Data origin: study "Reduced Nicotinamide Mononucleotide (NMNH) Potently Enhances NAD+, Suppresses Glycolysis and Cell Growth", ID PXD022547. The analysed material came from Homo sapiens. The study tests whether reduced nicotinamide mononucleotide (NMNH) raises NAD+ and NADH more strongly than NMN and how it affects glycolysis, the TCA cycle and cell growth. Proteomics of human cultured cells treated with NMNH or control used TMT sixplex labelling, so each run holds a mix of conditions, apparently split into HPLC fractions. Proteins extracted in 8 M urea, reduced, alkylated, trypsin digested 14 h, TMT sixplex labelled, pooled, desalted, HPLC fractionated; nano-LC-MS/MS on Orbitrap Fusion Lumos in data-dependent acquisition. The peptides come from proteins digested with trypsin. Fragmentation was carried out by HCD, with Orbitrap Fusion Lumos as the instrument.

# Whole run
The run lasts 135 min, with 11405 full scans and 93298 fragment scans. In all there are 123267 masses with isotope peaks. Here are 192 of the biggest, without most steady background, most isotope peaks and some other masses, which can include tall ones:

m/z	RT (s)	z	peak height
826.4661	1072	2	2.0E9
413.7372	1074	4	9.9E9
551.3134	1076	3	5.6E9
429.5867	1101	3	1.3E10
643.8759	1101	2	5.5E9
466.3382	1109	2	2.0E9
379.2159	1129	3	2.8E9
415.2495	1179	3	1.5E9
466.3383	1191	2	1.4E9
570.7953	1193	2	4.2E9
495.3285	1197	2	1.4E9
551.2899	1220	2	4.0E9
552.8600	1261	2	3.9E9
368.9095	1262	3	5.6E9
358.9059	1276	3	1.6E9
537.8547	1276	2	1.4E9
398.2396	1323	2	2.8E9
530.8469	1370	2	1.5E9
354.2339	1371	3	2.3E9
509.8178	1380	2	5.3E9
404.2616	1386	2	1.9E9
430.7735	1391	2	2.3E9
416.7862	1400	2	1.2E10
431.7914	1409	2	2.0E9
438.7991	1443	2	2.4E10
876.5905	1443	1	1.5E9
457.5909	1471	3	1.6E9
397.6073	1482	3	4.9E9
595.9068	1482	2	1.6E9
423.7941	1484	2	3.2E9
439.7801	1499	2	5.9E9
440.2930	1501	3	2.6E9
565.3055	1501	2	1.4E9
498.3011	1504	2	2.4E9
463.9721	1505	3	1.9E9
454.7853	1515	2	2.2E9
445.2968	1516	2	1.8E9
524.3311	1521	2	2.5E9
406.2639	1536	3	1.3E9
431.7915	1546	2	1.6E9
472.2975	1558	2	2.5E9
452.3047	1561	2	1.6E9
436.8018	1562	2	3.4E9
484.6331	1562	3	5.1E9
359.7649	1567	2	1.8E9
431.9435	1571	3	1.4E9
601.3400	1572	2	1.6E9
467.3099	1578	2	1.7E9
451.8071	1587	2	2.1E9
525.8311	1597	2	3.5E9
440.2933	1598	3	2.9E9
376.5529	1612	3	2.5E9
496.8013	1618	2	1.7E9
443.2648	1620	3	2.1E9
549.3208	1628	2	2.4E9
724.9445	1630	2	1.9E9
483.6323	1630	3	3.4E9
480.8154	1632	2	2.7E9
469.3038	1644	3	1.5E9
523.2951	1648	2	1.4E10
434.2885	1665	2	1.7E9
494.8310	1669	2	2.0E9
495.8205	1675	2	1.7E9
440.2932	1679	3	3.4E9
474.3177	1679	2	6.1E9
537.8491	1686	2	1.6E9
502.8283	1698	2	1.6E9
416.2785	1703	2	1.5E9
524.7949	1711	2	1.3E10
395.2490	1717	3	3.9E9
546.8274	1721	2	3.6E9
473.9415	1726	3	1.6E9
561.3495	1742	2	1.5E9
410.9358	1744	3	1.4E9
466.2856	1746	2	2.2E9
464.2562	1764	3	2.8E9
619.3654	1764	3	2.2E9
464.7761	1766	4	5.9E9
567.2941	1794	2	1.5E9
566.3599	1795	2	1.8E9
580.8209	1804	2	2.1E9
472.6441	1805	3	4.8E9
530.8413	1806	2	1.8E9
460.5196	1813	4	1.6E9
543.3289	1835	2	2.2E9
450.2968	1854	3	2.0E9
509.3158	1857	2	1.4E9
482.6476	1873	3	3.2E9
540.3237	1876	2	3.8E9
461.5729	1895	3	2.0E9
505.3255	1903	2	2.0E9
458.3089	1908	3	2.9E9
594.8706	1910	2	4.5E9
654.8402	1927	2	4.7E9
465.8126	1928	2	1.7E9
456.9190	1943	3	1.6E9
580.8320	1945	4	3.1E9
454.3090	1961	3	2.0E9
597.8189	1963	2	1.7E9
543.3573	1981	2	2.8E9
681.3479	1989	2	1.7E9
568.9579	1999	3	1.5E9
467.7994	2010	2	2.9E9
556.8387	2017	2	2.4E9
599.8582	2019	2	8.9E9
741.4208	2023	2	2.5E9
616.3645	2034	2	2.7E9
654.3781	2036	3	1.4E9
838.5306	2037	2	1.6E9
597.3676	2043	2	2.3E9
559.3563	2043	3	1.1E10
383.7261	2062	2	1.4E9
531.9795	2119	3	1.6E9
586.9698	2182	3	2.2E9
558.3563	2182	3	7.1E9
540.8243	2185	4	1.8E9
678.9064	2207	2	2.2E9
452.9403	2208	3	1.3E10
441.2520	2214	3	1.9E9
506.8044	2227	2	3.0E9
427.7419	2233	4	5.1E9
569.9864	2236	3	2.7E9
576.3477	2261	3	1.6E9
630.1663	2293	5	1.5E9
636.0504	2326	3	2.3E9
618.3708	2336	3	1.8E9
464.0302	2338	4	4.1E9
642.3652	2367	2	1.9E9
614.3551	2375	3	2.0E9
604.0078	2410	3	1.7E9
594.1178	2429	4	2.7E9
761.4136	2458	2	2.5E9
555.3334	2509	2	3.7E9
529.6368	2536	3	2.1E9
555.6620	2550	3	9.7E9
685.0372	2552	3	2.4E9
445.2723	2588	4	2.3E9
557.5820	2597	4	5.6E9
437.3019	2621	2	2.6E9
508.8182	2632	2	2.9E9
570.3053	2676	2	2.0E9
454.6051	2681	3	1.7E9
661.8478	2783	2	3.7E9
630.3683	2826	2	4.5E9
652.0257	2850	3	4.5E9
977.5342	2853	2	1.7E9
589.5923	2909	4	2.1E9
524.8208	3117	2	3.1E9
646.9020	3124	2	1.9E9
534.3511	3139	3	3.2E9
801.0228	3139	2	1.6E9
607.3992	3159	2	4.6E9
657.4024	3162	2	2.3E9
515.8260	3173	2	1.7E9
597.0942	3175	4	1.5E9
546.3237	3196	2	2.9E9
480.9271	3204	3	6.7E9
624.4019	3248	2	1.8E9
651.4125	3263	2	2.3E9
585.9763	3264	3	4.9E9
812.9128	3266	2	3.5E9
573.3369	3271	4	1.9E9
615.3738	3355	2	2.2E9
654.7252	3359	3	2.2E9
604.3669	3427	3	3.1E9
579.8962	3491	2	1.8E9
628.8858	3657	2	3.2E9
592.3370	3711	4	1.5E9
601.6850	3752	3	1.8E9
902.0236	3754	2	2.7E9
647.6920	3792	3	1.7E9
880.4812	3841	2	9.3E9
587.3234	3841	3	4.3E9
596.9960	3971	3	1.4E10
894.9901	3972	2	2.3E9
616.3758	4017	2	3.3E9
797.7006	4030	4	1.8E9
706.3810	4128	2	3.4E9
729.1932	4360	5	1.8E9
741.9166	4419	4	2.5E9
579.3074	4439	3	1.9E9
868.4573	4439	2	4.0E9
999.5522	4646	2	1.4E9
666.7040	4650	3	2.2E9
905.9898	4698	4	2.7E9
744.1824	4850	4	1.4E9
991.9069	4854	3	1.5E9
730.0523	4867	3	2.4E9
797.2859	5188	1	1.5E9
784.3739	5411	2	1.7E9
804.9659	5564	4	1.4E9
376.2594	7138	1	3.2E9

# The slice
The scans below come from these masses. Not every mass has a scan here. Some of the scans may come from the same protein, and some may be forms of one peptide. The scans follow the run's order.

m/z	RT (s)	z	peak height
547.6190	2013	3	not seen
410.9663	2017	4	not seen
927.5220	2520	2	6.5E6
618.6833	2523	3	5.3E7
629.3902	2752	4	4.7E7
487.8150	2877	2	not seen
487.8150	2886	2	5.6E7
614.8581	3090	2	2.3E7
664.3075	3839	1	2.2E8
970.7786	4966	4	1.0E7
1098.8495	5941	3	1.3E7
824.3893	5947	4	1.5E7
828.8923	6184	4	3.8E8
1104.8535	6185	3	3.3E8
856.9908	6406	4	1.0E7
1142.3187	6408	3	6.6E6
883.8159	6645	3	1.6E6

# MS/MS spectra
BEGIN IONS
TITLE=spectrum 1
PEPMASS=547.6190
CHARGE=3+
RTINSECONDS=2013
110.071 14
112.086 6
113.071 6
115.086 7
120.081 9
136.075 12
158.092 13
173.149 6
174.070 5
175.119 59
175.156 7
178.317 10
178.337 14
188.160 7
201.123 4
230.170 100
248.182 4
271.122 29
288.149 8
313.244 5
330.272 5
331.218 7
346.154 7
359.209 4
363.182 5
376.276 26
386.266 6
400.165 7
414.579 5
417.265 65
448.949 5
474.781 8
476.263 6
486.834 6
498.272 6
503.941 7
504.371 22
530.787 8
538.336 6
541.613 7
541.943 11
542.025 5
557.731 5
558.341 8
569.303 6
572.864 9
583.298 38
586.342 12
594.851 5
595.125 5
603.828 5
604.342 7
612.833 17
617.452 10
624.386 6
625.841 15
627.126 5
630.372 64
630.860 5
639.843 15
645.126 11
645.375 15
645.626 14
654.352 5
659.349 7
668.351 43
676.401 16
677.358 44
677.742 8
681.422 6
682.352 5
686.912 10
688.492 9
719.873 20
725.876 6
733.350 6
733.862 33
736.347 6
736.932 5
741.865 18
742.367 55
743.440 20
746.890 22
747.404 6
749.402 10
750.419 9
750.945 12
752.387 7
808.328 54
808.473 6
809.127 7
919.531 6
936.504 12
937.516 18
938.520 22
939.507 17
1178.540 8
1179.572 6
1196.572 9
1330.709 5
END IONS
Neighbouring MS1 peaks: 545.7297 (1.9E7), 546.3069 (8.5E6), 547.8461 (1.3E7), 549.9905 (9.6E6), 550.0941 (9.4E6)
Peaks accounted for:
175.119: y1+ +R
363.182: y3+ +GM
476.263: y4+ +I
417.265: y5++ +K[+229.1629]
474.781: y6++ +D
612.833: y8++ +EF
677.358: y9++ +E
503.941: y10+++ +R
288.149: b2+ +MR
808.328: b6+
583.298: b7++ +K[+229.1629]
639.843: b8++ +I
668.351: b9++ +G
733.862: b10++ +M
158.092: y1-NH3+
346.154: y3-NH3+
603.828: y8-H2O++
746.890: y10-NH3++
271.122: b2-NH3+
400.165: b3-NH3+
659.349: b9-H2O++
541.613: parent-H2O+++
541.943: parent-NH3+++
749.402: int EFDK[+229.1629]
112.086: R-NH3 immonium
120.081: F immonium
230.170: whole tag
Possible sequences:
  MREEFDK[+229.1629]IGMR - confident, 99%
Protein: Cleavage and polyadenylation specificity factor subunit 5 (NUDT21, O43809)

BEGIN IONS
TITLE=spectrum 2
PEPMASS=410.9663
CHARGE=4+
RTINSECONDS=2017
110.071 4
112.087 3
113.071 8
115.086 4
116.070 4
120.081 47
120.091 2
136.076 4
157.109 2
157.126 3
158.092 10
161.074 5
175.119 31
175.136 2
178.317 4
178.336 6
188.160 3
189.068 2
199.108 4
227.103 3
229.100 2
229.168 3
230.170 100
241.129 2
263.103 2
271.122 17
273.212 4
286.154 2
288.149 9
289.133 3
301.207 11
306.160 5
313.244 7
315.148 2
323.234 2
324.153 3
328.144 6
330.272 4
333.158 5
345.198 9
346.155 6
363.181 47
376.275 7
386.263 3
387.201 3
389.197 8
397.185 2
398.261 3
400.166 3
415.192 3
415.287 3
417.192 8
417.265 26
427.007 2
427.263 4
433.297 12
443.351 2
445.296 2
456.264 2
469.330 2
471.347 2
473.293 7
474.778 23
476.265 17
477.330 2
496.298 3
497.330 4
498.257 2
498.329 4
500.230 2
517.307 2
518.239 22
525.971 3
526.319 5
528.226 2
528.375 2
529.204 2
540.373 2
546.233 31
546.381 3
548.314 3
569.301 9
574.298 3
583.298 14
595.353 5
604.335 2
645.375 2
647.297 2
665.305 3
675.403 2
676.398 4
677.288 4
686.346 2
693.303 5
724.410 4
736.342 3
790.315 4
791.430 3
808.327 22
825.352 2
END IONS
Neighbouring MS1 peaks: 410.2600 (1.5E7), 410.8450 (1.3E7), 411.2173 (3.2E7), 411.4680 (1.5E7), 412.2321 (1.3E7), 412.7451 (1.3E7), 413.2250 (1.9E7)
The same neutral mass as scan 1, at another charge and at about the same time. The peaks in common include scan 1's b2+, b6+, b7++, y1+, y3+, y4+, y5++ and y6++.
Peaks accounted for:
175.119: y1+ +R
306.160: y2+ +M
363.181: y3+ +G
476.265: y4+ +I
417.265: y5++ +K[+229.1629]
474.778: y6++ +D
548.314: y7++ +F
288.149: b2+ +MR
417.192: b3+ +E
546.233: b4+ +E
693.303: b5+ +F
808.327: b6+ +D
583.298: b7++ +K[+229.1629]
389.197: b7+++
157.109: y1-H2O+
158.092: y1-NH3+
289.133: y2-NH3+
346.155: y3-NH3+
271.122: b2-NH3+
400.166: b3-NH3+
528.226: b4-H2O+
529.204: b4-NH3+
790.315: b6-H2O+
574.298: b7-H2O++
518.239: a4+
665.305: a5+
161.074: int GM-CO
189.068: int GM
263.103: int FD
397.185: int REE-H2O
415.192: int REE
443.351: int K[+229.1629]I-CO
445.296: int DK[+229.1629]-CO
471.347: int K[+229.1629]I
473.293: int DK[+229.1629]
112.087: R-NH3 immonium
120.081: F immonium
230.170: whole tag
Possible sequences:
  MREEFDK[+229.1629]IGMR - confident, 99%
Protein: Cleavage and polyadenylation specificity factor subunit 5 (NUDT21, O43809)

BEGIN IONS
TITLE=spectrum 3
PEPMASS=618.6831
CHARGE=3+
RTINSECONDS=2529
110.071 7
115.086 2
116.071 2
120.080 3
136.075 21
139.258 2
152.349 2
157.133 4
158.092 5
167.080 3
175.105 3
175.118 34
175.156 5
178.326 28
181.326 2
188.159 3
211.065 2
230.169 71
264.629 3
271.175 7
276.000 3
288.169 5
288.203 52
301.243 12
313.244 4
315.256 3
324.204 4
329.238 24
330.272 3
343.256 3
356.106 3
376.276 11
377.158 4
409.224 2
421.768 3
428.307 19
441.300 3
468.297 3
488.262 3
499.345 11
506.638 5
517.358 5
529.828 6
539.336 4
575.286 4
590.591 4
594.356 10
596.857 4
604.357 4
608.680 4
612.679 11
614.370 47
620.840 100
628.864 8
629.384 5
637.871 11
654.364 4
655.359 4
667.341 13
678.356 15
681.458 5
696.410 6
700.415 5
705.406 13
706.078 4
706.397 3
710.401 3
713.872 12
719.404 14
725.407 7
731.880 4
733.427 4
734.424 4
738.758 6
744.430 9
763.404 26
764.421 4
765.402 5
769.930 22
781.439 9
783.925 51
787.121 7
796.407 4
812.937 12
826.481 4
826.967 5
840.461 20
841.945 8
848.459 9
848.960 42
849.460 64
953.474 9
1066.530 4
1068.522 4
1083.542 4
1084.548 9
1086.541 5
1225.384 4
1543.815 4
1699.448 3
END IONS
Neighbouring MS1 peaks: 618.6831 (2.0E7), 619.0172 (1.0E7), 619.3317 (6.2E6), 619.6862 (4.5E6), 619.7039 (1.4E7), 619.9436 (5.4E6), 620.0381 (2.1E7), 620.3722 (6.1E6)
Peaks accounted for:
175.118: y1+ +R
288.203: y2+ +L
667.341: y5+ +SYE
620.840: y8++ +SK[+229.1629]E
678.356: y9++ +N[+0.9840]
713.872: y10++ +A
763.404: y11++ +V
329.238: b1+ +[+229.1629]-V
428.307: b2+ +V
499.345: b3+ +A
614.370: b4+ +N[+0.9840]
529.828: b6++ +SK[+229.1629]
594.356: b7++ +E
637.871: b8++ +S
719.404: b9++ +Y
783.925: b10++ +E
840.461: b11++ +L
158.092: y1-NH3+
271.175: y2-NH3+
628.864: b8-H2O++
710.401: b9-H2O++
301.243: a1+
612.679: parent-H2O+++
136.075: Y immonium
230.169: whole tag
Possible sequences:
  [+229.1629]-VVAN[+0.9840]SK[+229.1629]ESYELR - confident, 99%
Protein: Large ribosomal subunit protein eL22 (RPL22, P35268)

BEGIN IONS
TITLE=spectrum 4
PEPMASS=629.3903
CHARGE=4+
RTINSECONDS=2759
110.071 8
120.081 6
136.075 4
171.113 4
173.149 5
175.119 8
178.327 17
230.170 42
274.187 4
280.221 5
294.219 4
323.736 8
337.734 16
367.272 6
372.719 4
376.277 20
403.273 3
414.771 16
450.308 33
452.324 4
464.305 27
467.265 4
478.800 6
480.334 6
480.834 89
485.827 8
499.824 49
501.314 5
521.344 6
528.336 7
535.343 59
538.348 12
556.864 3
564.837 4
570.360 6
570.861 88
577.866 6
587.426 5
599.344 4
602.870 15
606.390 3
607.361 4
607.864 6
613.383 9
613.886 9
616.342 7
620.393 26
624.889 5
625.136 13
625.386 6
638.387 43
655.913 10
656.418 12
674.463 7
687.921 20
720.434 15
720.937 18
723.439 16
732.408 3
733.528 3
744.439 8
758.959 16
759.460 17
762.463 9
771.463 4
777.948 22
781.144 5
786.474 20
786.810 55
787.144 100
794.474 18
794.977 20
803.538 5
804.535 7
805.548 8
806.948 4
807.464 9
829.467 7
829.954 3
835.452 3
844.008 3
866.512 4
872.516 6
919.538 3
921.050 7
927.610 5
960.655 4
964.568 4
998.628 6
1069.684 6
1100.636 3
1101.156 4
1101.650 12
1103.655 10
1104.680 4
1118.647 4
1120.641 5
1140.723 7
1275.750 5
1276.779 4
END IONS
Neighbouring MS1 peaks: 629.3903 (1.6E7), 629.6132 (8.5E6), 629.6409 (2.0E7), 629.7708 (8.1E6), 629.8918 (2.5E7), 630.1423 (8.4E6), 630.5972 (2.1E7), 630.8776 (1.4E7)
Peaks accounted for:
376.277: y1+ +K[+229.1629]
733.528: y2+ +K[+229.1629]
367.272: y2++
452.324: y4++ +GL
960.655: y5+ +G
480.834: y5++
538.348: y6++ +D
602.870: y7++ +E
638.387: y8++ +A
687.921: y9++ +V
723.439: y10++ +A
758.959: y11++ +A
794.474: y12++ +A
844.008: y13++ +V
872.516: y14++ +G
921.050: y15++ +P
964.568: y16++ +S
587.426: b1+ +[+229.1629]-K[+229.1629]
294.219: b1++
674.463: b2+ +S
337.734: b2++
414.771: b4++ +PG
927.610: b5+ +V
464.305: b5++
998.628: b6+ +A
499.824: b6++
1069.684: b7+ +A
535.343: b7++
1140.723: b8+ +A
570.861: b8++
620.393: b9++ +V
655.913: b10++ +A
720.434: b11++ +E
777.948: b12++ +D
624.889: parent-H2O++++
625.136: parent-NH3++++
171.113: int VA
467.265: int PGVAAA
230.170: whole tag
625.386: parent-NH3++++ isotope
656.418: b10++ isotope
720.937: b11++ isotope
759.460: y11++ isotope
794.977: y12++ isotope
Possible sequences:
  [+229.1629]-K[+229.1629]SPGVAAAVAEDGGLK[+229.1629]K[+229.1629] - confident, 99%
Protein: DCN1-like protein 5 (DCUN1D5, Q9BTE7)

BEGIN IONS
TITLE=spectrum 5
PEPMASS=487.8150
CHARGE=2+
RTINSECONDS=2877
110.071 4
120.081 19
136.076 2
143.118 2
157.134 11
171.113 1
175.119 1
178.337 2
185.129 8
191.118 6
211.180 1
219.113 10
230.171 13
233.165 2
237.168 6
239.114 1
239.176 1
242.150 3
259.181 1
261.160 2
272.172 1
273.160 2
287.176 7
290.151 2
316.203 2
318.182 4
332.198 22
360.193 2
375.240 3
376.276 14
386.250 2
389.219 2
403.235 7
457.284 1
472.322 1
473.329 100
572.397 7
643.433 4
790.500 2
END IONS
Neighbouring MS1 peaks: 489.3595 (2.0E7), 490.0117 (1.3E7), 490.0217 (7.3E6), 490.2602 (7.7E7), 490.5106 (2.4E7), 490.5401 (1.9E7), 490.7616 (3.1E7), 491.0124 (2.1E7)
Peaks accounted for:
376.276: y1+ +K[+229.1629]
473.329: y2+ +P
572.397: y3+ +V
643.433: y4+ +A
790.500: y5+ +F
185.129: b2+ +AL
332.198: b3+ +F
403.235: b4+ +A
157.134: a2+
375.240: a4+
143.118: int AV-CO
171.113: int AV
191.118: int FA-CO
219.113: int FA
233.165: int LF-CO
261.160: int LF
318.182: int FAV
120.081: F immonium
230.171: whole tag
Possible sequences:
  ALFAVPK[+229.1629] - confident, 98%
Protein: Cleavage and polyadenylation specificity factor subunit 5 (NUDT21, O43809)

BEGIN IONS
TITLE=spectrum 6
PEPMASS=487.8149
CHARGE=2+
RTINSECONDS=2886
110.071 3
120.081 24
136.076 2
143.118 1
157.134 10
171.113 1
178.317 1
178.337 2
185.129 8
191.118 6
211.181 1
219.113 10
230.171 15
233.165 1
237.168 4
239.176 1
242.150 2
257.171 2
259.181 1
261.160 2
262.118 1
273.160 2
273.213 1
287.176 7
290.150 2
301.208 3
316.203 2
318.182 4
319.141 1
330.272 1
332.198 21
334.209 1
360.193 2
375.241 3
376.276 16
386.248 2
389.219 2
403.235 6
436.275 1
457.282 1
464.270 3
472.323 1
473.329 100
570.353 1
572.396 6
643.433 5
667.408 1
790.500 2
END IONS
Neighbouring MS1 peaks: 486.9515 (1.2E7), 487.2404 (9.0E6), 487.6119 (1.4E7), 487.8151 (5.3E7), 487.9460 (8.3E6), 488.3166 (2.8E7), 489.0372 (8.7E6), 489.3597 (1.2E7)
Same precursor as scan 5 and at about the same time. Shared peaks include scan 5's b2+, b3+, b4+, y1+, y2+, y3+, y4+ and y5+.
Peaks accounted for:
376.276: y1+ +K[+229.1629]
473.329: y2+ +P
572.396: y3+ +V
643.433: y4+ +A
790.500: y5+ +F
185.129: b2+ +AL
332.198: b3+ +F
403.235: b4+ +A
157.134: a2+
375.241: a4+
143.118: int AV-CO
171.113: int AV
191.118: int FA-CO
219.113: int FA
233.165: int LF-CO
261.160: int LF
318.182: int FAV
120.081: F immonium
230.171: whole tag
Possible sequences:
  ALFAVPK[+229.1629] - fairly confident, 95%
Protein: Cleavage and polyadenylation specificity factor subunit 5 (NUDT21, O43809)

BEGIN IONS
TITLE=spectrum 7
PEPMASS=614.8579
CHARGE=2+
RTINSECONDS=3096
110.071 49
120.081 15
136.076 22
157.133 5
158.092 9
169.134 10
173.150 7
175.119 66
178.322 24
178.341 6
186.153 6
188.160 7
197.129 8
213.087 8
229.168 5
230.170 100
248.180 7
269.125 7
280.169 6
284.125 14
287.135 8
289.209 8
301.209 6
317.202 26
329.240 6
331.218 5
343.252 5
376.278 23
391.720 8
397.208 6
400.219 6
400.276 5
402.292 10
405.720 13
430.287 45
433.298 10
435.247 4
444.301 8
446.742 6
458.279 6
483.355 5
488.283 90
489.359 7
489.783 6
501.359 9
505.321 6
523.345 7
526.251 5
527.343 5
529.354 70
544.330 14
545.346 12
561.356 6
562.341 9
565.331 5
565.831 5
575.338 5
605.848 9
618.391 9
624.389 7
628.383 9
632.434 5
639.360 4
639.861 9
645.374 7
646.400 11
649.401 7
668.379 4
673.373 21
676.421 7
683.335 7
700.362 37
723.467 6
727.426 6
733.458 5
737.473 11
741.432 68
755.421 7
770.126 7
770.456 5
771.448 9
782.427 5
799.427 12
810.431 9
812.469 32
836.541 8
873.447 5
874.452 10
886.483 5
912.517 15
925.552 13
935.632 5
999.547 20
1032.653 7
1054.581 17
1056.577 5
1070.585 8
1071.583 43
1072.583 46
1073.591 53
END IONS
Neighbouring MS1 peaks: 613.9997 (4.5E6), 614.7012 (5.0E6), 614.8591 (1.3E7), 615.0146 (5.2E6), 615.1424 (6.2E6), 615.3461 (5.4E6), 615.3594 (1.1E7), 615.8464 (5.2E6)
Peaks accounted for:
175.119: y1+ +R
488.283: y4+ +ALE
700.362: y6+ +PD
799.427: y7+ +V
400.219: y7++
912.517: y8+ +L
317.202: b1+ +[+229.1629]-S
430.287: b2+ +L
529.354: b3+ +V
741.432: b5+ +PD
812.469: b6+ +A
925.552: b7+ +L
158.092: y1-NH3+
287.135: y2-NH3+
683.335: y6-NH3+
289.209: a1+
402.292: a2+
501.359: a3+
605.848: parent-H2O++
284.125: int PDA
397.208: int PDAL
526.251: int PDALE
230.170: whole tag
Possible sequences:
  [+229.1629]-SLVPDALER - confident, 99%
Protein: Serine racemase (SRR, Q9GZT4)

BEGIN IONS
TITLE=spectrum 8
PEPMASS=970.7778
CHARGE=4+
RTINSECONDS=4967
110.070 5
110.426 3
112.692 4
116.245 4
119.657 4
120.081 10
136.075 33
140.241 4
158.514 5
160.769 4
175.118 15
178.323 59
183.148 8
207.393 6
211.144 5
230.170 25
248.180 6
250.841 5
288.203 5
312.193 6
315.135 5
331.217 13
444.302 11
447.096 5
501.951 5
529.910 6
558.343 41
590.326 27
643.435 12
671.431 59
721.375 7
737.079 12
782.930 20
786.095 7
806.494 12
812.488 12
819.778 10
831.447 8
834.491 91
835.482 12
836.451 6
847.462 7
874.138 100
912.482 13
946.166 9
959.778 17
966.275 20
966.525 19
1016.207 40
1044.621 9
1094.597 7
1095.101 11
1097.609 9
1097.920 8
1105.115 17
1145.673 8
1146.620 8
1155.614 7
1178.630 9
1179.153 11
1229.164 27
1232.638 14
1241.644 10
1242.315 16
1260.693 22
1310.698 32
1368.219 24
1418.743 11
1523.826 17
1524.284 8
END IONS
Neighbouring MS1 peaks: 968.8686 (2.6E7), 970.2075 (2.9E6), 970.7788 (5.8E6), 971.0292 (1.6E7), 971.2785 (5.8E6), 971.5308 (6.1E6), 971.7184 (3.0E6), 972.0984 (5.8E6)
Peaks accounted for:
175.118: y1+ +R
590.326: y6+
782.930: y12++
847.462: y13++ +E
1105.115: y16++ +GTK[+229.1629]
737.079: y16+++
786.095: y17+++ +F
1229.164: y18++ +T
819.778: y18+++
1310.698: y19++ +Y
874.138: y19+++
1368.219: y20++ +N[+0.9840]
912.482: y20+++
1418.743: y21++ +T
946.166: y21+++
1523.826: y23++ +PL
1016.207: y23+++
831.447: y25++++ +LY
331.217: b1+ +[+229.1629]-T
444.302: b2+ +I
558.343: b3+ +N
671.431: b4+ +L
834.491: b5+ +Y
1044.621: b7+ +PL
1145.673: b8+ +T
1260.693: b9+ +N[+0.9840]
1097.609: b22+++
1155.614: b24+++ +SS
643.435: a4+
806.494: a5+
966.275: parent-H2O++++
966.525: parent-NH3++++
183.148: int PL-CO
211.144: int PL
312.193: int PLT
120.081: F immonium
136.075: Y immonium
230.170: whole tag
Possible sequences:
  [+229.1629]-TINLYPLTN[+0.9840]YTFGTK[+229.1629]EPLYEK[+229.1629]DSSVAAR - confident, 98%
Protein: Cleavage and polyadenylation specificity factor subunit 5 (NUDT21, O43809)

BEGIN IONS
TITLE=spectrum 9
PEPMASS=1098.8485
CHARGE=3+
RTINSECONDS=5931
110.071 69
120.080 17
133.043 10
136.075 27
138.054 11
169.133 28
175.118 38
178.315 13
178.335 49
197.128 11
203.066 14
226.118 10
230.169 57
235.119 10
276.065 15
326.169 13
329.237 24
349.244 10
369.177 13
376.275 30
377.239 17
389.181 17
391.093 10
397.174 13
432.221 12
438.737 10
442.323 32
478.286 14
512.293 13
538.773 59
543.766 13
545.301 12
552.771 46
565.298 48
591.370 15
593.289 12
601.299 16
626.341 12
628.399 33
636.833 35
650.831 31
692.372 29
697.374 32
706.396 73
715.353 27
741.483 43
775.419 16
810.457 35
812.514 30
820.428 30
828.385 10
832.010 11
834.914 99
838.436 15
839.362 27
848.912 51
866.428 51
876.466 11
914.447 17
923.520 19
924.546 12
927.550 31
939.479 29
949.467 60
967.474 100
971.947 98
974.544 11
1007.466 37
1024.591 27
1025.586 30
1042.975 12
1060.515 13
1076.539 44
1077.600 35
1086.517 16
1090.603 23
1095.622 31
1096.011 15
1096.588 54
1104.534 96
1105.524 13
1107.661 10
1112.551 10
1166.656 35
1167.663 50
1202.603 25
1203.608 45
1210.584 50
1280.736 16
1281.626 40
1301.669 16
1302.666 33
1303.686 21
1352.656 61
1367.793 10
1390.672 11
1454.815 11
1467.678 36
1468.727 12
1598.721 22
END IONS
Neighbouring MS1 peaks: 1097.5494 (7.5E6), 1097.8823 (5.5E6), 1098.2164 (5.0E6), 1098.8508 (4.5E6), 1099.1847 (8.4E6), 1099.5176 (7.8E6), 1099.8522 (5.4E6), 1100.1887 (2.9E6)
Peaks accounted for:
175.118: y1+ +R
432.221: y3+ +QE
545.301: y4+ +L
692.372: y5+ +F
820.428: y6+ +Q
949.467: y7+ +E
1210.584: y9+ +NF
1281.626: y10+ +A
1352.656: y11+ +A
1467.678: y12+ +D
1598.721: y13+ +M
1096.011: y19++
377.239: b1+ +[+229.1629]-F
478.286: b2+ +T
591.370: b3+ +L
706.396: b4+ +D
866.428: b5+ +C[+57.0215]
967.474: b6+ +T
1104.534: b7+ +H
552.771: b7++
601.299: b8++ +P
650.831: b9++ +V
715.353: b10++ +E
848.912: b13++ +D[-18.0106]GI
971.947: b15++ +MD
1007.466: b16++ +A
1042.975: b17++ +A
1086.517: b7-H2O+
543.766: b7-H2O++
349.244: a1+
838.436: a5+
939.479: a6+
1076.539: a7+
169.133: int PV-CO
197.128: int PV
235.119: int HP
276.065: int DC[+57.0215]
326.169: int PVE
397.174: int ED[-18.0106]GI
593.289: int PVED[-18.0106]GI
110.071: H immonium
120.080: F immonium
133.043: C(cam) immonium
230.169: whole tag
Possible sequences:
  [+229.1629]-FTLDC[+57.0215]THPVED[-18.0106]GIMDAANFEQFLQER - fairly confident, 85%
Protein: Large ribosomal subunit protein eL22 (RPL22, P35268)

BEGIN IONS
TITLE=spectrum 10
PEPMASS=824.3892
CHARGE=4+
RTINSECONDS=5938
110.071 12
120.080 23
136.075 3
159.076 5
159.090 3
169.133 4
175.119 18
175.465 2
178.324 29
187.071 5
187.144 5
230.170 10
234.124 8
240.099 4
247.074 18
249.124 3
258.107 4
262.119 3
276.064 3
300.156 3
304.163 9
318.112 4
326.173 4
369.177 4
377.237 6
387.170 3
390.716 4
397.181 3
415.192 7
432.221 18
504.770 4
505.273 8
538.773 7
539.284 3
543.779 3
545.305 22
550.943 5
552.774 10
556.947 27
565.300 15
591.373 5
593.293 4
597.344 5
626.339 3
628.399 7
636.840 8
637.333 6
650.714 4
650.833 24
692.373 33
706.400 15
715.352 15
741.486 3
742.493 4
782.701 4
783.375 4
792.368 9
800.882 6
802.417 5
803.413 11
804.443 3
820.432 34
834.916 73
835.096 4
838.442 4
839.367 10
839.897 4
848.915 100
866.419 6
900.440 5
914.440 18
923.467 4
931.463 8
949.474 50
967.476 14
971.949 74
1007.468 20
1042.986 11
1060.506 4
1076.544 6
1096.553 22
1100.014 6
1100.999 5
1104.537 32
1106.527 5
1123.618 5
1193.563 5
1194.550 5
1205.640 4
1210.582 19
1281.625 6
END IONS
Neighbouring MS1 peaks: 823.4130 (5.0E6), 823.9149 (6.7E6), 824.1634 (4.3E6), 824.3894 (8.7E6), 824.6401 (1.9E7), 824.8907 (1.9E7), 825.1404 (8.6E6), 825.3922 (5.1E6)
The same neutral mass as scan 9, at another charge and at about the same time. Shared peaks include that scan's y1+, y3+, y4+, y5+, y6+, y7+, y9+ and y10+.
Peaks accounted for:
175.119: y1+ +R
304.163: y2+ +E
432.221: y3+ +Q
545.305: y4+ +L
692.373: y5+ +F
820.432: y6+ +Q
949.474: y7+ +E
1096.553: y8+ +F
1210.582: y9+ +N
1281.625: y10+ +A
377.237: b1+ +[+229.1629]-F
591.373: b3+ +TL
706.400: b4+ +D
866.419: b5+ +C[+57.0215]
967.476: b6+ +T
1104.537: b7+ +H
552.774: b7++
650.833: b9++ +PV
715.352: b10++ +E
792.368: b12++ +D[-18.0106]G
848.915: b13++ +I
914.440: b14++ +M
971.949: b15++ +D
1007.468: b16++ +A
1042.986: b17++ +A
1100.014: b18++ +N
415.192: y3-NH3+
802.417: y6-H2O+
803.413: y6-NH3+
931.463: y7-H2O+
1193.563: y9-NH3+
783.375: b12-H2O++
1076.544: a7+
159.076: int DA-CO
187.071: int DA
234.124: int NF-CO
240.099: int EQ-H2O
247.074: int MD
258.107: int EQ
262.119: int NF
276.064: int DC[+57.0215]
318.112: int MDA
326.173: int PVE
593.293: int PVED[-18.0106]GI
110.071: H immonium
120.080: F immonium
230.170: whole tag
Possible sequences:
  [+229.1629]-FTLDC[+57.0215]THPVED[-18.0106]GIMDAANFEQFLQER - fairly confident, 85%
Protein: Large ribosomal subunit protein eL22 (RPL22, P35268)

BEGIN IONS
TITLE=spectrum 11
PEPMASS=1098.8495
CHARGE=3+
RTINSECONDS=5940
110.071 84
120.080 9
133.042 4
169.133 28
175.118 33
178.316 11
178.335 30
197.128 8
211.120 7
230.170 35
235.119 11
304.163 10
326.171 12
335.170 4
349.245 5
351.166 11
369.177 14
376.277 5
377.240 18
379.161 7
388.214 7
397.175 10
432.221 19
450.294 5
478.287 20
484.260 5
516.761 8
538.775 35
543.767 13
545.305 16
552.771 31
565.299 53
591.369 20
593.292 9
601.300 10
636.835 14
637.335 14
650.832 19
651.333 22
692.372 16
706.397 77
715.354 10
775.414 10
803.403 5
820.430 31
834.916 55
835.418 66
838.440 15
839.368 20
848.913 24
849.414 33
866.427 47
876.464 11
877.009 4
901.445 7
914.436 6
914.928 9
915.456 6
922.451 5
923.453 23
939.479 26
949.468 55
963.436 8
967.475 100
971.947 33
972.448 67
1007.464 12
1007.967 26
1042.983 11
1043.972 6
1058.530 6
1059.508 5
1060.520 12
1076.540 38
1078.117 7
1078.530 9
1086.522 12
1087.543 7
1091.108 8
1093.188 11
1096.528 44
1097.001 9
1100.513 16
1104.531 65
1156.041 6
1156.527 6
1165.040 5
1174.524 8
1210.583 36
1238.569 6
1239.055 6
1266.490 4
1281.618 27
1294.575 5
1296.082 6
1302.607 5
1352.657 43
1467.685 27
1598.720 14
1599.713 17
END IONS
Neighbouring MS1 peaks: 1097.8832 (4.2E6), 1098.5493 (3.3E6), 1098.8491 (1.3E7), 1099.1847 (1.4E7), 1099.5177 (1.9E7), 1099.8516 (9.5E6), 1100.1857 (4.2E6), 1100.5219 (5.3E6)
Same neutral mass as scan 10, in a different charge state and at about the same time. Shared peaks include scan 10's y2+, y3+, y4+, y5+, y6+, y7+, y9+ and y10+.
Peaks accounted for:
175.118: y1+ +R
304.163: y2+ +E
432.221: y3+ +Q
545.305: y4+ +L
692.372: y5+ +F
820.430: y6+ +Q
949.468: y7+ +E
1210.583: y9+ +NF
1281.618: y10+ +A
1352.657: y11+ +A
1467.685: y12+ +D
1598.720: y13+ +M
377.240: b1+ +[+229.1629]-F
478.287: b2+ +T
591.369: b3+ +L
706.397: b4+ +D
866.427: b5+ +C[+57.0215]
967.475: b6+ +T
1104.531: b7+ +H
552.771: b7++
601.300: b8++ +P
650.832: b9++ +V
715.354: b10++ +E
848.913: b13++ +D[-18.0106]GI
914.436: b14++ +M
971.947: b15++ +D
1007.464: b16++ +A
1042.983: b17++ +A
803.403: y6-NH3+
1078.530: y8-H2O+
1086.522: b7-H2O+
543.767: b7-H2O++
349.245: a1+
450.294: a2+
939.479: a6+
1076.540: a7+
169.133: int PV-CO
197.128: int PV
235.119: int HP
326.171: int PVE
593.292: int PVED[-18.0106]GI
110.071: H immonium
120.080: F immonium
133.042: C(cam) immonium
230.170: whole tag
651.333: b9++ isotope
849.414: b13++ isotope
972.448: b15++ isotope
1007.967: b16++ isotope
1599.713: y13+ isotope
Possible sequences:
  [+229.1629]-FTLDC[+57.0215]THPVED[-18.0106]GIMDAANFEQFLQER - fairly confident, 85%
Protein: Large ribosomal subunit protein eL22 (RPL22, P35268)

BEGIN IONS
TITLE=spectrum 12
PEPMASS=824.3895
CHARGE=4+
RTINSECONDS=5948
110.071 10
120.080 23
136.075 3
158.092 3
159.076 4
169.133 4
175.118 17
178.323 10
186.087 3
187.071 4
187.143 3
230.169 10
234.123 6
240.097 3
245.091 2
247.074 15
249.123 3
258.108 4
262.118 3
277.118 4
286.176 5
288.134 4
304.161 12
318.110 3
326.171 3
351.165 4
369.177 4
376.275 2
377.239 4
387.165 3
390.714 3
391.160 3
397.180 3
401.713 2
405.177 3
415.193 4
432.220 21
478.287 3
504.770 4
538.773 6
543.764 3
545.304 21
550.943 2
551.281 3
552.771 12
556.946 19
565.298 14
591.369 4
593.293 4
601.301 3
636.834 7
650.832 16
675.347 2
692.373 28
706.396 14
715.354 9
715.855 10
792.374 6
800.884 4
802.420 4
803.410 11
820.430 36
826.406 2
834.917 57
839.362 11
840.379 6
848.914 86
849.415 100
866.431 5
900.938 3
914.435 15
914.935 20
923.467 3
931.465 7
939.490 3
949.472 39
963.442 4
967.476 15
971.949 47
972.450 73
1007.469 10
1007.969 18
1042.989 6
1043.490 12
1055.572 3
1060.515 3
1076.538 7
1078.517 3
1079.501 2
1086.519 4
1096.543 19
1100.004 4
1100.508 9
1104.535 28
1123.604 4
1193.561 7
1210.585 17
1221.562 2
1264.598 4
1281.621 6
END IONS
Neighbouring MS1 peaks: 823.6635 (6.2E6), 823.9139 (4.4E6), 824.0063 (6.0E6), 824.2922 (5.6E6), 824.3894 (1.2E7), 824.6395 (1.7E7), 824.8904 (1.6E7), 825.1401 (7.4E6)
Same precursor as scan 10 and at about the same time. Shared peaks include scan 10's y3+, y4+, y5+, y6+, y7+, y8+, y9+ and y10+.
Peaks accounted for:
175.118: y1+ +R
304.161: y2+ +E
432.220: y3+ +Q
545.304: y4+ +L
692.373: y5+ +F
820.430: y6+ +Q
949.472: y7+ +E
1096.543: y8+ +F
1210.585: y9+ +N
1281.621: y10+ +A
377.239: b1+ +[+229.1629]-F
478.287: b2+ +T
591.369: b3+ +L
706.396: b4+ +D
866.431: b5+ +C[+57.0215]
967.476: b6+ +T
1104.535: b7+ +H
552.771: b7++
601.301: b8++ +P
650.832: b9++ +V
715.354: b10++ +E
792.374: b12++ +D[-18.0106]G
848.914: b13++ +I
914.435: b14++ +M
971.949: b15++ +D
1007.469: b16++ +A
1042.989: b17++ +A
1100.004: b18++ +N
158.092: y1-NH3+
415.193: y3-NH3+
675.347: y5-NH3+
802.420: y6-H2O+
803.410: y6-NH3+
401.713: y6-H2O++
931.465: y7-H2O+
1193.561: y9-NH3+
1264.598: y10-NH3+
1086.519: b7-H2O+
543.764: b7-H2O++
1076.538: a7+
159.076: int DA-CO
186.087: int AN
187.071: int DA
234.123: int NF-CO
240.097: int EQ-H2O
247.074: int MD
249.123: int FE-CO
258.108: int EQ
262.118: int NF
277.118: int FE
318.110: int MDA
326.171: int PVE
387.165: int FEQ-H2O
391.160: int NFE
405.177: int FEQ
593.293: int PVED[-18.0106]GI
110.071: H immonium
120.080: F immonium
230.169: whole tag
715.855: b10++ isotope
849.415: b13++ isotope
914.935: b14++ isotope
972.450: b15++ isotope
1007.969: b16++ isotope
1043.490: b17++ isotope
1100.508: b18++ isotope
Possible sequences:
  [+229.1629]-FTLDC[+57.0215]THPVED[-18.0106]GIMDAANFEQFLQER - fairly confident, 85%
Protein: Large ribosomal subunit protein eL22 (RPL22, P35268)

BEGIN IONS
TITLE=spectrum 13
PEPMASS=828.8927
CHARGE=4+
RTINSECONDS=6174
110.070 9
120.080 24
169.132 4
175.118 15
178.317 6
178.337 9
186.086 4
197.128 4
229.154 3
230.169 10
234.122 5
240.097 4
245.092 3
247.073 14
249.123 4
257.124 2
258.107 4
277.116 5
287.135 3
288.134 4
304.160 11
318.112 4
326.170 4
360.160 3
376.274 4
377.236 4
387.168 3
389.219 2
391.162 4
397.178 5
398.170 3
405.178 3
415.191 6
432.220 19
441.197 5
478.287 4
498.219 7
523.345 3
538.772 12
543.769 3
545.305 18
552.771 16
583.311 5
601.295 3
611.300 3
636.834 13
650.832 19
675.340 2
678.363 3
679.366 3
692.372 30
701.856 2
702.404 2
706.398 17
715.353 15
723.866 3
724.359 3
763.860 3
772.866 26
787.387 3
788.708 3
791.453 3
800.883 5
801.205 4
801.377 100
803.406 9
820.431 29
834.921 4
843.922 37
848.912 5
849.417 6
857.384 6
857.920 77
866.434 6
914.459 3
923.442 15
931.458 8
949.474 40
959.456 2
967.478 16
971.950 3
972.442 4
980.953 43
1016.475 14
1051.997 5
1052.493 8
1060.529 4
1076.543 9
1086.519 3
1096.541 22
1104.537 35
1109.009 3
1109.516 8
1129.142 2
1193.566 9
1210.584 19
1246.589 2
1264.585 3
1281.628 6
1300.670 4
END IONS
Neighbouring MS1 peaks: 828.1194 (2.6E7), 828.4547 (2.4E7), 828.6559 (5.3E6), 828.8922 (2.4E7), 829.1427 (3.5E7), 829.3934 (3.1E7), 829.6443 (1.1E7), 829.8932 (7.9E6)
Against scan 12, the neutral mass is about 18.01 Da heavier. The peaks in common include scan 12's y3+, y4+, y5+, y6+, y7+, y8+, y9+ and y10+. Shifted by that mass, divided by the ion's charge: that scan's b12++ to 801.377, b13++ to 857.920, b14++ to 923.442, b15++ to 980.953, b16++ to 1016.475.
Peaks accounted for:
175.118: y1+ +R
304.160: y2+ +E
432.220: y3+ +Q
545.305: y4+ +L
692.372: y5+ +F
820.431: y6+ +Q
949.474: y7+ +E
1096.541: y8+ +F
1210.584: y9+ +N
1281.628: y10+ +A
377.236: b1+ +[+229.1629]-F
478.287: b2+ +T
706.398: b4+ +LD
866.434: b5+ +C[+57.0215]
967.478: b6+ +T
1104.537: b7+ +H
552.771: b7++
601.295: b8++ +P
650.832: b9++ +V
715.353: b10++ +E
772.866: b11++ +D
801.377: b12++ +G
857.920: b13++ +I
923.442: b14++ +M
980.953: b15++ +D
1016.475: b16++ +A
1051.997: b17++ +A
1109.009: b18++ +N
287.135: y2-NH3+
415.191: y3-NH3+
675.340: y5-NH3+
803.406: y6-NH3+
931.458: y7-H2O+
1193.566: y9-NH3+
1264.585: y10-NH3+
1086.519: b7-H2O+
543.769: b7-H2O++
763.860: b11-H2O++
848.912: b13-H2O++
971.950: b15-H2O++
1076.543: a7+
169.132: int PV-CO
186.086: int AN
197.128: int PV
240.097: int EQ-H2O
247.073: int MD
249.123: int FE-CO
257.124: int AAN
258.107: int EQ
277.116: int FE
318.112: int MDA
326.170: int PVE
360.160: int IMD
387.168: int FEQ-H2O
389.219: int QFL
391.162: int NFE
405.178: int FEQ
441.197: int PVED
498.219: int PVEDG
611.300: int PVEDGI
110.070: H immonium
120.080: F immonium
230.169: whole tag
849.417: b13-H2O++ isotope
1052.493: b17++ isotope
1109.516: b18++ isotope
Possible sequences:
  [+229.1629]-FTLDC[+57.0215]THPVEDGIMDAANFEQFLQER - confident, 99%
Protein: Large ribosomal subunit protein eL22 (RPL22, P35268)

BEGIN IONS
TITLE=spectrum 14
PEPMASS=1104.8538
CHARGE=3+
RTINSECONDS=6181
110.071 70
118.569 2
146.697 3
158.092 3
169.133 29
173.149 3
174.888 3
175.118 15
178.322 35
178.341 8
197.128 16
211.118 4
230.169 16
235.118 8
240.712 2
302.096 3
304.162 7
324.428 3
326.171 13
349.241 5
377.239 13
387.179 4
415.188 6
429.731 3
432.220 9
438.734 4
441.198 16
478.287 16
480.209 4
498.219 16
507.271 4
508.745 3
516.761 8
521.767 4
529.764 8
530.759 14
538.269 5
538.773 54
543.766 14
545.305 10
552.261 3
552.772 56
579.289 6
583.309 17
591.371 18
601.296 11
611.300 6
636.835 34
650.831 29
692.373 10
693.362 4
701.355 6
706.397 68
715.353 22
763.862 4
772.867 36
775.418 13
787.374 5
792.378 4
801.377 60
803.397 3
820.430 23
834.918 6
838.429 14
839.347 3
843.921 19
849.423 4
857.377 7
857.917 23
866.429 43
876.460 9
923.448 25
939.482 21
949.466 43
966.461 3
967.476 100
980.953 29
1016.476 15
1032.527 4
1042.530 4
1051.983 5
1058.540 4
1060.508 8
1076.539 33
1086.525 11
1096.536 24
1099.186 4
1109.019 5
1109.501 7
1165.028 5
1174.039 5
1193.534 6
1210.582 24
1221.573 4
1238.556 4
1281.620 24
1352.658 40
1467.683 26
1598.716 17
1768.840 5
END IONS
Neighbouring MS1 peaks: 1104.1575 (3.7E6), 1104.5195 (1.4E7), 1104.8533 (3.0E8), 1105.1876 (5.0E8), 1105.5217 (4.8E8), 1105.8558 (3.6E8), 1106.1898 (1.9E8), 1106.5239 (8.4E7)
Same neutral mass as scan 13, in a different charge state and at about the same time. Shared peaks include that scan's y3+, y4+, y5+, y6+, y7+, y8+, y9+ and y10+.
Peaks accounted for:
175.118: y1+ +R
304.162: y2+ +E
432.220: y3+ +Q
545.305: y4+ +L
692.373: y5+ +F
820.430: y6+ +Q
949.466: y7+ +E
1096.536: y8+ +F
1210.582: y9+ +N
1281.620: y10+ +A
1352.658: y11+ +A
1467.683: y12+ +D
1598.716: y13+ +M
1768.840: y15+ +GI
377.239: b1+ +[+229.1629]-F
478.287: b2+ +T
591.371: b3+ +L
706.397: b4+ +D
866.429: b5+ +C[+57.0215]
967.476: b6+ +T
552.772: b7++ +H
601.296: b8++ +P
650.831: b9++ +V
715.353: b10++ +E
772.867: b11++ +D
801.377: b12++ +G
857.917: b13++ +I
923.448: b14++ +M
980.953: b15++ +D
1016.476: b16++ +A
1051.983: b17++ +A
1109.019: b18++ +N
158.092: y1-NH3+
803.397: y6-NH3+
1165.028: y20-NH3++
1086.525: b7-H2O+
543.766: b7-H2O++
763.862: b11-H2O++
792.378: b12-H2O++
1174.039: b19-NH3++
1238.556: b20-NH3++
349.241: a1+
838.429: a5+
939.482: a6+
1099.186: parent-NH3+++
169.133: int PV-CO
197.128: int PV
235.118: int HP
302.096: int EDG
326.171: int PVE
441.198: int PVED
498.219: int PVEDG
611.300: int PVEDGI
110.071: H immonium
230.169: whole tag
Possible sequences:
  [+229.1629]-FTLDC[+57.0215]THPVEDGIMDAANFEQFLQER - confident, 99%
Protein: Large ribosomal subunit protein eL22 (RPL22, P35268)

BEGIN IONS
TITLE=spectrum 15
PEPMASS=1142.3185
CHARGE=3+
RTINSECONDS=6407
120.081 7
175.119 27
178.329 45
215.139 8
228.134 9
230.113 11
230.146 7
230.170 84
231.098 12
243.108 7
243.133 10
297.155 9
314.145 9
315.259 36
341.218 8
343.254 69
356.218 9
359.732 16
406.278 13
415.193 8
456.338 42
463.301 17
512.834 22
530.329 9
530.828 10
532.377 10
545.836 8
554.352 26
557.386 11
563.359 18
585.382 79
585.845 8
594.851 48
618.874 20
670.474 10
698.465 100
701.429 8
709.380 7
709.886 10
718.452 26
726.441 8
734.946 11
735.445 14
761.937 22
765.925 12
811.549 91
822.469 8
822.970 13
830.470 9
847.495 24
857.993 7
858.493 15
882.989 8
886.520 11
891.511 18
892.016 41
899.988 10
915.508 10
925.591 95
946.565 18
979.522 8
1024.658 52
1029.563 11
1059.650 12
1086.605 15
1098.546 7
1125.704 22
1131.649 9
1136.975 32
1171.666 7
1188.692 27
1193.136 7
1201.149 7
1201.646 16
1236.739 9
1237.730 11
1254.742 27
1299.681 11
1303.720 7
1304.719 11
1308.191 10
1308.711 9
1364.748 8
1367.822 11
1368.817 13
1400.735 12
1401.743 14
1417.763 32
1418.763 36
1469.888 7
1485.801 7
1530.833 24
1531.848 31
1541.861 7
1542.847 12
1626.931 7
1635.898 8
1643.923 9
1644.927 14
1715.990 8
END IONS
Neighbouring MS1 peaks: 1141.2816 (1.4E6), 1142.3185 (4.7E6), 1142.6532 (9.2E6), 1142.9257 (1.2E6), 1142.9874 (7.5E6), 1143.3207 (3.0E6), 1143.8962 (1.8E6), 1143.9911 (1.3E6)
Peaks accounted for:
175.119: y1+ +R
532.377: y2+ +K[+229.1629]
718.452: y3+ +W
359.732: y3++
847.495: y4+ +E
946.565: y5+ +V
1059.650: y6+ +L
530.329: y6++
1188.692: y7+ +E
594.851: y7++
1303.720: y8+ +D
1417.763: y9+ +N
709.380: y9++
1530.833: y10+ +I
765.925: y10++
1643.923: y11+ +L
822.469: y11++
857.993: y12++ +A
1029.563: y15++ +TQN
1201.149: y18++ +TEL
1541.861: y24++
343.254: b1+ +[+229.1629]-I
456.338: b2+ +I
585.382: b3+ +E
698.465: b4+ +L
811.549: b5+ +L
925.591: b6+ +N
1024.658: b7+ +V
1125.704: b8+ +T
1254.742: b9+ +E
1367.822: b10+ +L
701.429: y3-NH3+
830.470: y4-NH3+
1171.666: y7-NH3+
585.845: y7-H2O++
1400.735: y9-NH3+
1236.739: b9-H2O+
1237.730: b9-NH3+
315.259: a1+
557.386: a3+
670.474: a4+
215.139: int LT
228.134: int LN
230.113: int TQ
231.098: int TE
243.108: int QN
243.133: int IE
314.145: int QNA
341.218: int LLN
356.218: int IEL
415.193: int TQNA
230.170: whole tag
530.828: y6++ isotope
709.886: y9++ isotope
822.970: y11++ isotope
1201.646: y18++ isotope
1304.719: y8+ isotope
1368.817: b10+ isotope
1401.743: y9-NH3+ isotope
1418.763: y9+ isotope
1531.848: y10+ isotope
1644.927: y11+ isotope
Possible sequences:
  [+229.1629]-IIELLNVTELTQNALINDELVEWK[+229.1629]R - confident, 99%
Protein: Signal transducer and activator of transcription 1-alpha/beta (STAT1, P42224)

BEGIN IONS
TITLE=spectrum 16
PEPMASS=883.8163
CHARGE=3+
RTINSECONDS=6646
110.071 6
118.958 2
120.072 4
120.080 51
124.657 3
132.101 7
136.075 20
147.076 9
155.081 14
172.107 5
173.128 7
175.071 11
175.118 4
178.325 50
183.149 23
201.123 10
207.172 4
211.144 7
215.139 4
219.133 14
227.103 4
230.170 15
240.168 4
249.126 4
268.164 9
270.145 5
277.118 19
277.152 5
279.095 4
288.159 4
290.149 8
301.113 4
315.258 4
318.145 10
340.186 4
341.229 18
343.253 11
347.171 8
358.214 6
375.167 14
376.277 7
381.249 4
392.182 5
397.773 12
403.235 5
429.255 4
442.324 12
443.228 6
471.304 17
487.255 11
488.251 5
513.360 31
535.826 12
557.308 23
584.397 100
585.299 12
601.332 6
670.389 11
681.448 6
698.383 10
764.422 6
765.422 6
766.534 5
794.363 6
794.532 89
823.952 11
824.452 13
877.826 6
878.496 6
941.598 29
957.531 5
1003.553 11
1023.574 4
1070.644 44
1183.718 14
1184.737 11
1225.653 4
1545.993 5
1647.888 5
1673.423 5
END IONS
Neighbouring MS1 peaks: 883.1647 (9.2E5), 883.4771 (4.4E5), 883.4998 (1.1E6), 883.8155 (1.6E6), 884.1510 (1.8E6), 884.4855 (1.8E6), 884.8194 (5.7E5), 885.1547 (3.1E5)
Peaks accounted for:
132.101: y1+ +L
219.133: y2+ +S
1003.553: y10+
343.253: b1+ +[+229.1629]-L
442.324: b2+ +V
513.360: b3+ +A
584.397: b4+ +A
681.448: b5+ +P
794.532: b6+ +L
941.598: b7+ +F
1070.644: b8+ +E
1183.718: b9+ +L
201.123: y2-H2O+
288.159: y3-H2O+
315.258: a1+
766.534: a6+
147.076: int SS-CO
155.081: int PG
175.071: int SS
183.149: int PL-CO
211.144: int PL
268.164: int GPI
277.118: int FE
277.152: int LY
279.095: int YD
301.113: int DNA
318.145: int PGY
358.214: int PLF
375.167: int PGYG
381.249: int GPII
392.182: int LYD
487.255: int PLFE
585.299: int PGYGPI
120.080: F immonium
136.075: Y immonium
230.170: whole tag
Possible sequences:
  [+229.1629]-LVAAPLFELYDNAPGYGPIISSL - confident, 99%
Protein: Cleavage and polyadenylation specificity factor subunit 5 (NUDT21, O43809)

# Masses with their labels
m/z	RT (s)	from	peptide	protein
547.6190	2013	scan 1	MREEFDK[+229.1629]IGMR	NUDT21
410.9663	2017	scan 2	MREEFDK[+229.1629]IGMR	NUDT21
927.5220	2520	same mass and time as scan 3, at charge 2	[+229.1629]-VVAN[+0.9840]SK[+229.1629]ESYELR	RPL22
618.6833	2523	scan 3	[+229.1629]-VVAN[+0.9840]SK[+229.1629]ESYELR	RPL22
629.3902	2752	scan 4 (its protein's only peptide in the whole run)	[+229.1629]-K[+229.1629]SPGVAAAVAEDGGLK[+229.1629]K[+229.1629]	DCUN1D5 (rests on one peptide)
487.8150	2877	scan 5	ALFAVPK[+229.1629]	NUDT21
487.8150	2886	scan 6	ALFAVPK[+229.1629]	NUDT21
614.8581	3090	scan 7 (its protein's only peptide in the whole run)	[+229.1629]-SLVPDALER	SRR (rests on one peptide)
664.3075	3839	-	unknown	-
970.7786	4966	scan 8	[+229.1629]-TINLYPLTN[+0.9840]YTFGTK[+229.1629]EPLYEK[+229.1629]DSSVAAR	NUDT21
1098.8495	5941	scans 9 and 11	[+229.1629]-FTLDC[+57.0215]THPVED[-18.0106]GIMDAANFEQFLQER	RPL22
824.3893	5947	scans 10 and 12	[+229.1629]-FTLDC[+57.0215]THPVED[-18.0106]GIMDAANFEQFLQER	RPL22
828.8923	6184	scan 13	[+229.1629]-FTLDC[+57.0215]THPVEDGIMDAANFEQFLQER	RPL22
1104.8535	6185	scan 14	[+229.1629]-FTLDC[+57.0215]THPVEDGIMDAANFEQFLQER	RPL22
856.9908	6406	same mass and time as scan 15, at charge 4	[+229.1629]-IIELLNVTELTQNALINDELVEWK[+229.1629]R	STAT1
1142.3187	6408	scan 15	[+229.1629]-IIELLNVTELTQNALINDELVEWK[+229.1629]R	STAT1
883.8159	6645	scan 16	[+229.1629]-LVAAPLFELYDNAPGYGPIISSL	NUDT21

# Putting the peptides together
- Scans 1, 2, 5, 6, 8 and 16: 4 peptides of Cleavage and polyadenylation specificity factor subunit 5 (NUDT21, O43809). These scans cover residues 36-63, 67-77, 183-189 and 193-215 of its 227 residues.
- Scans 3, 9, 10, 11, 12, 13 and 14: 2 peptides of Large ribosomal subunit protein eL22 (RPL22, P35268). These scans cover residues 21-46 and 102-113 of its 128 residues.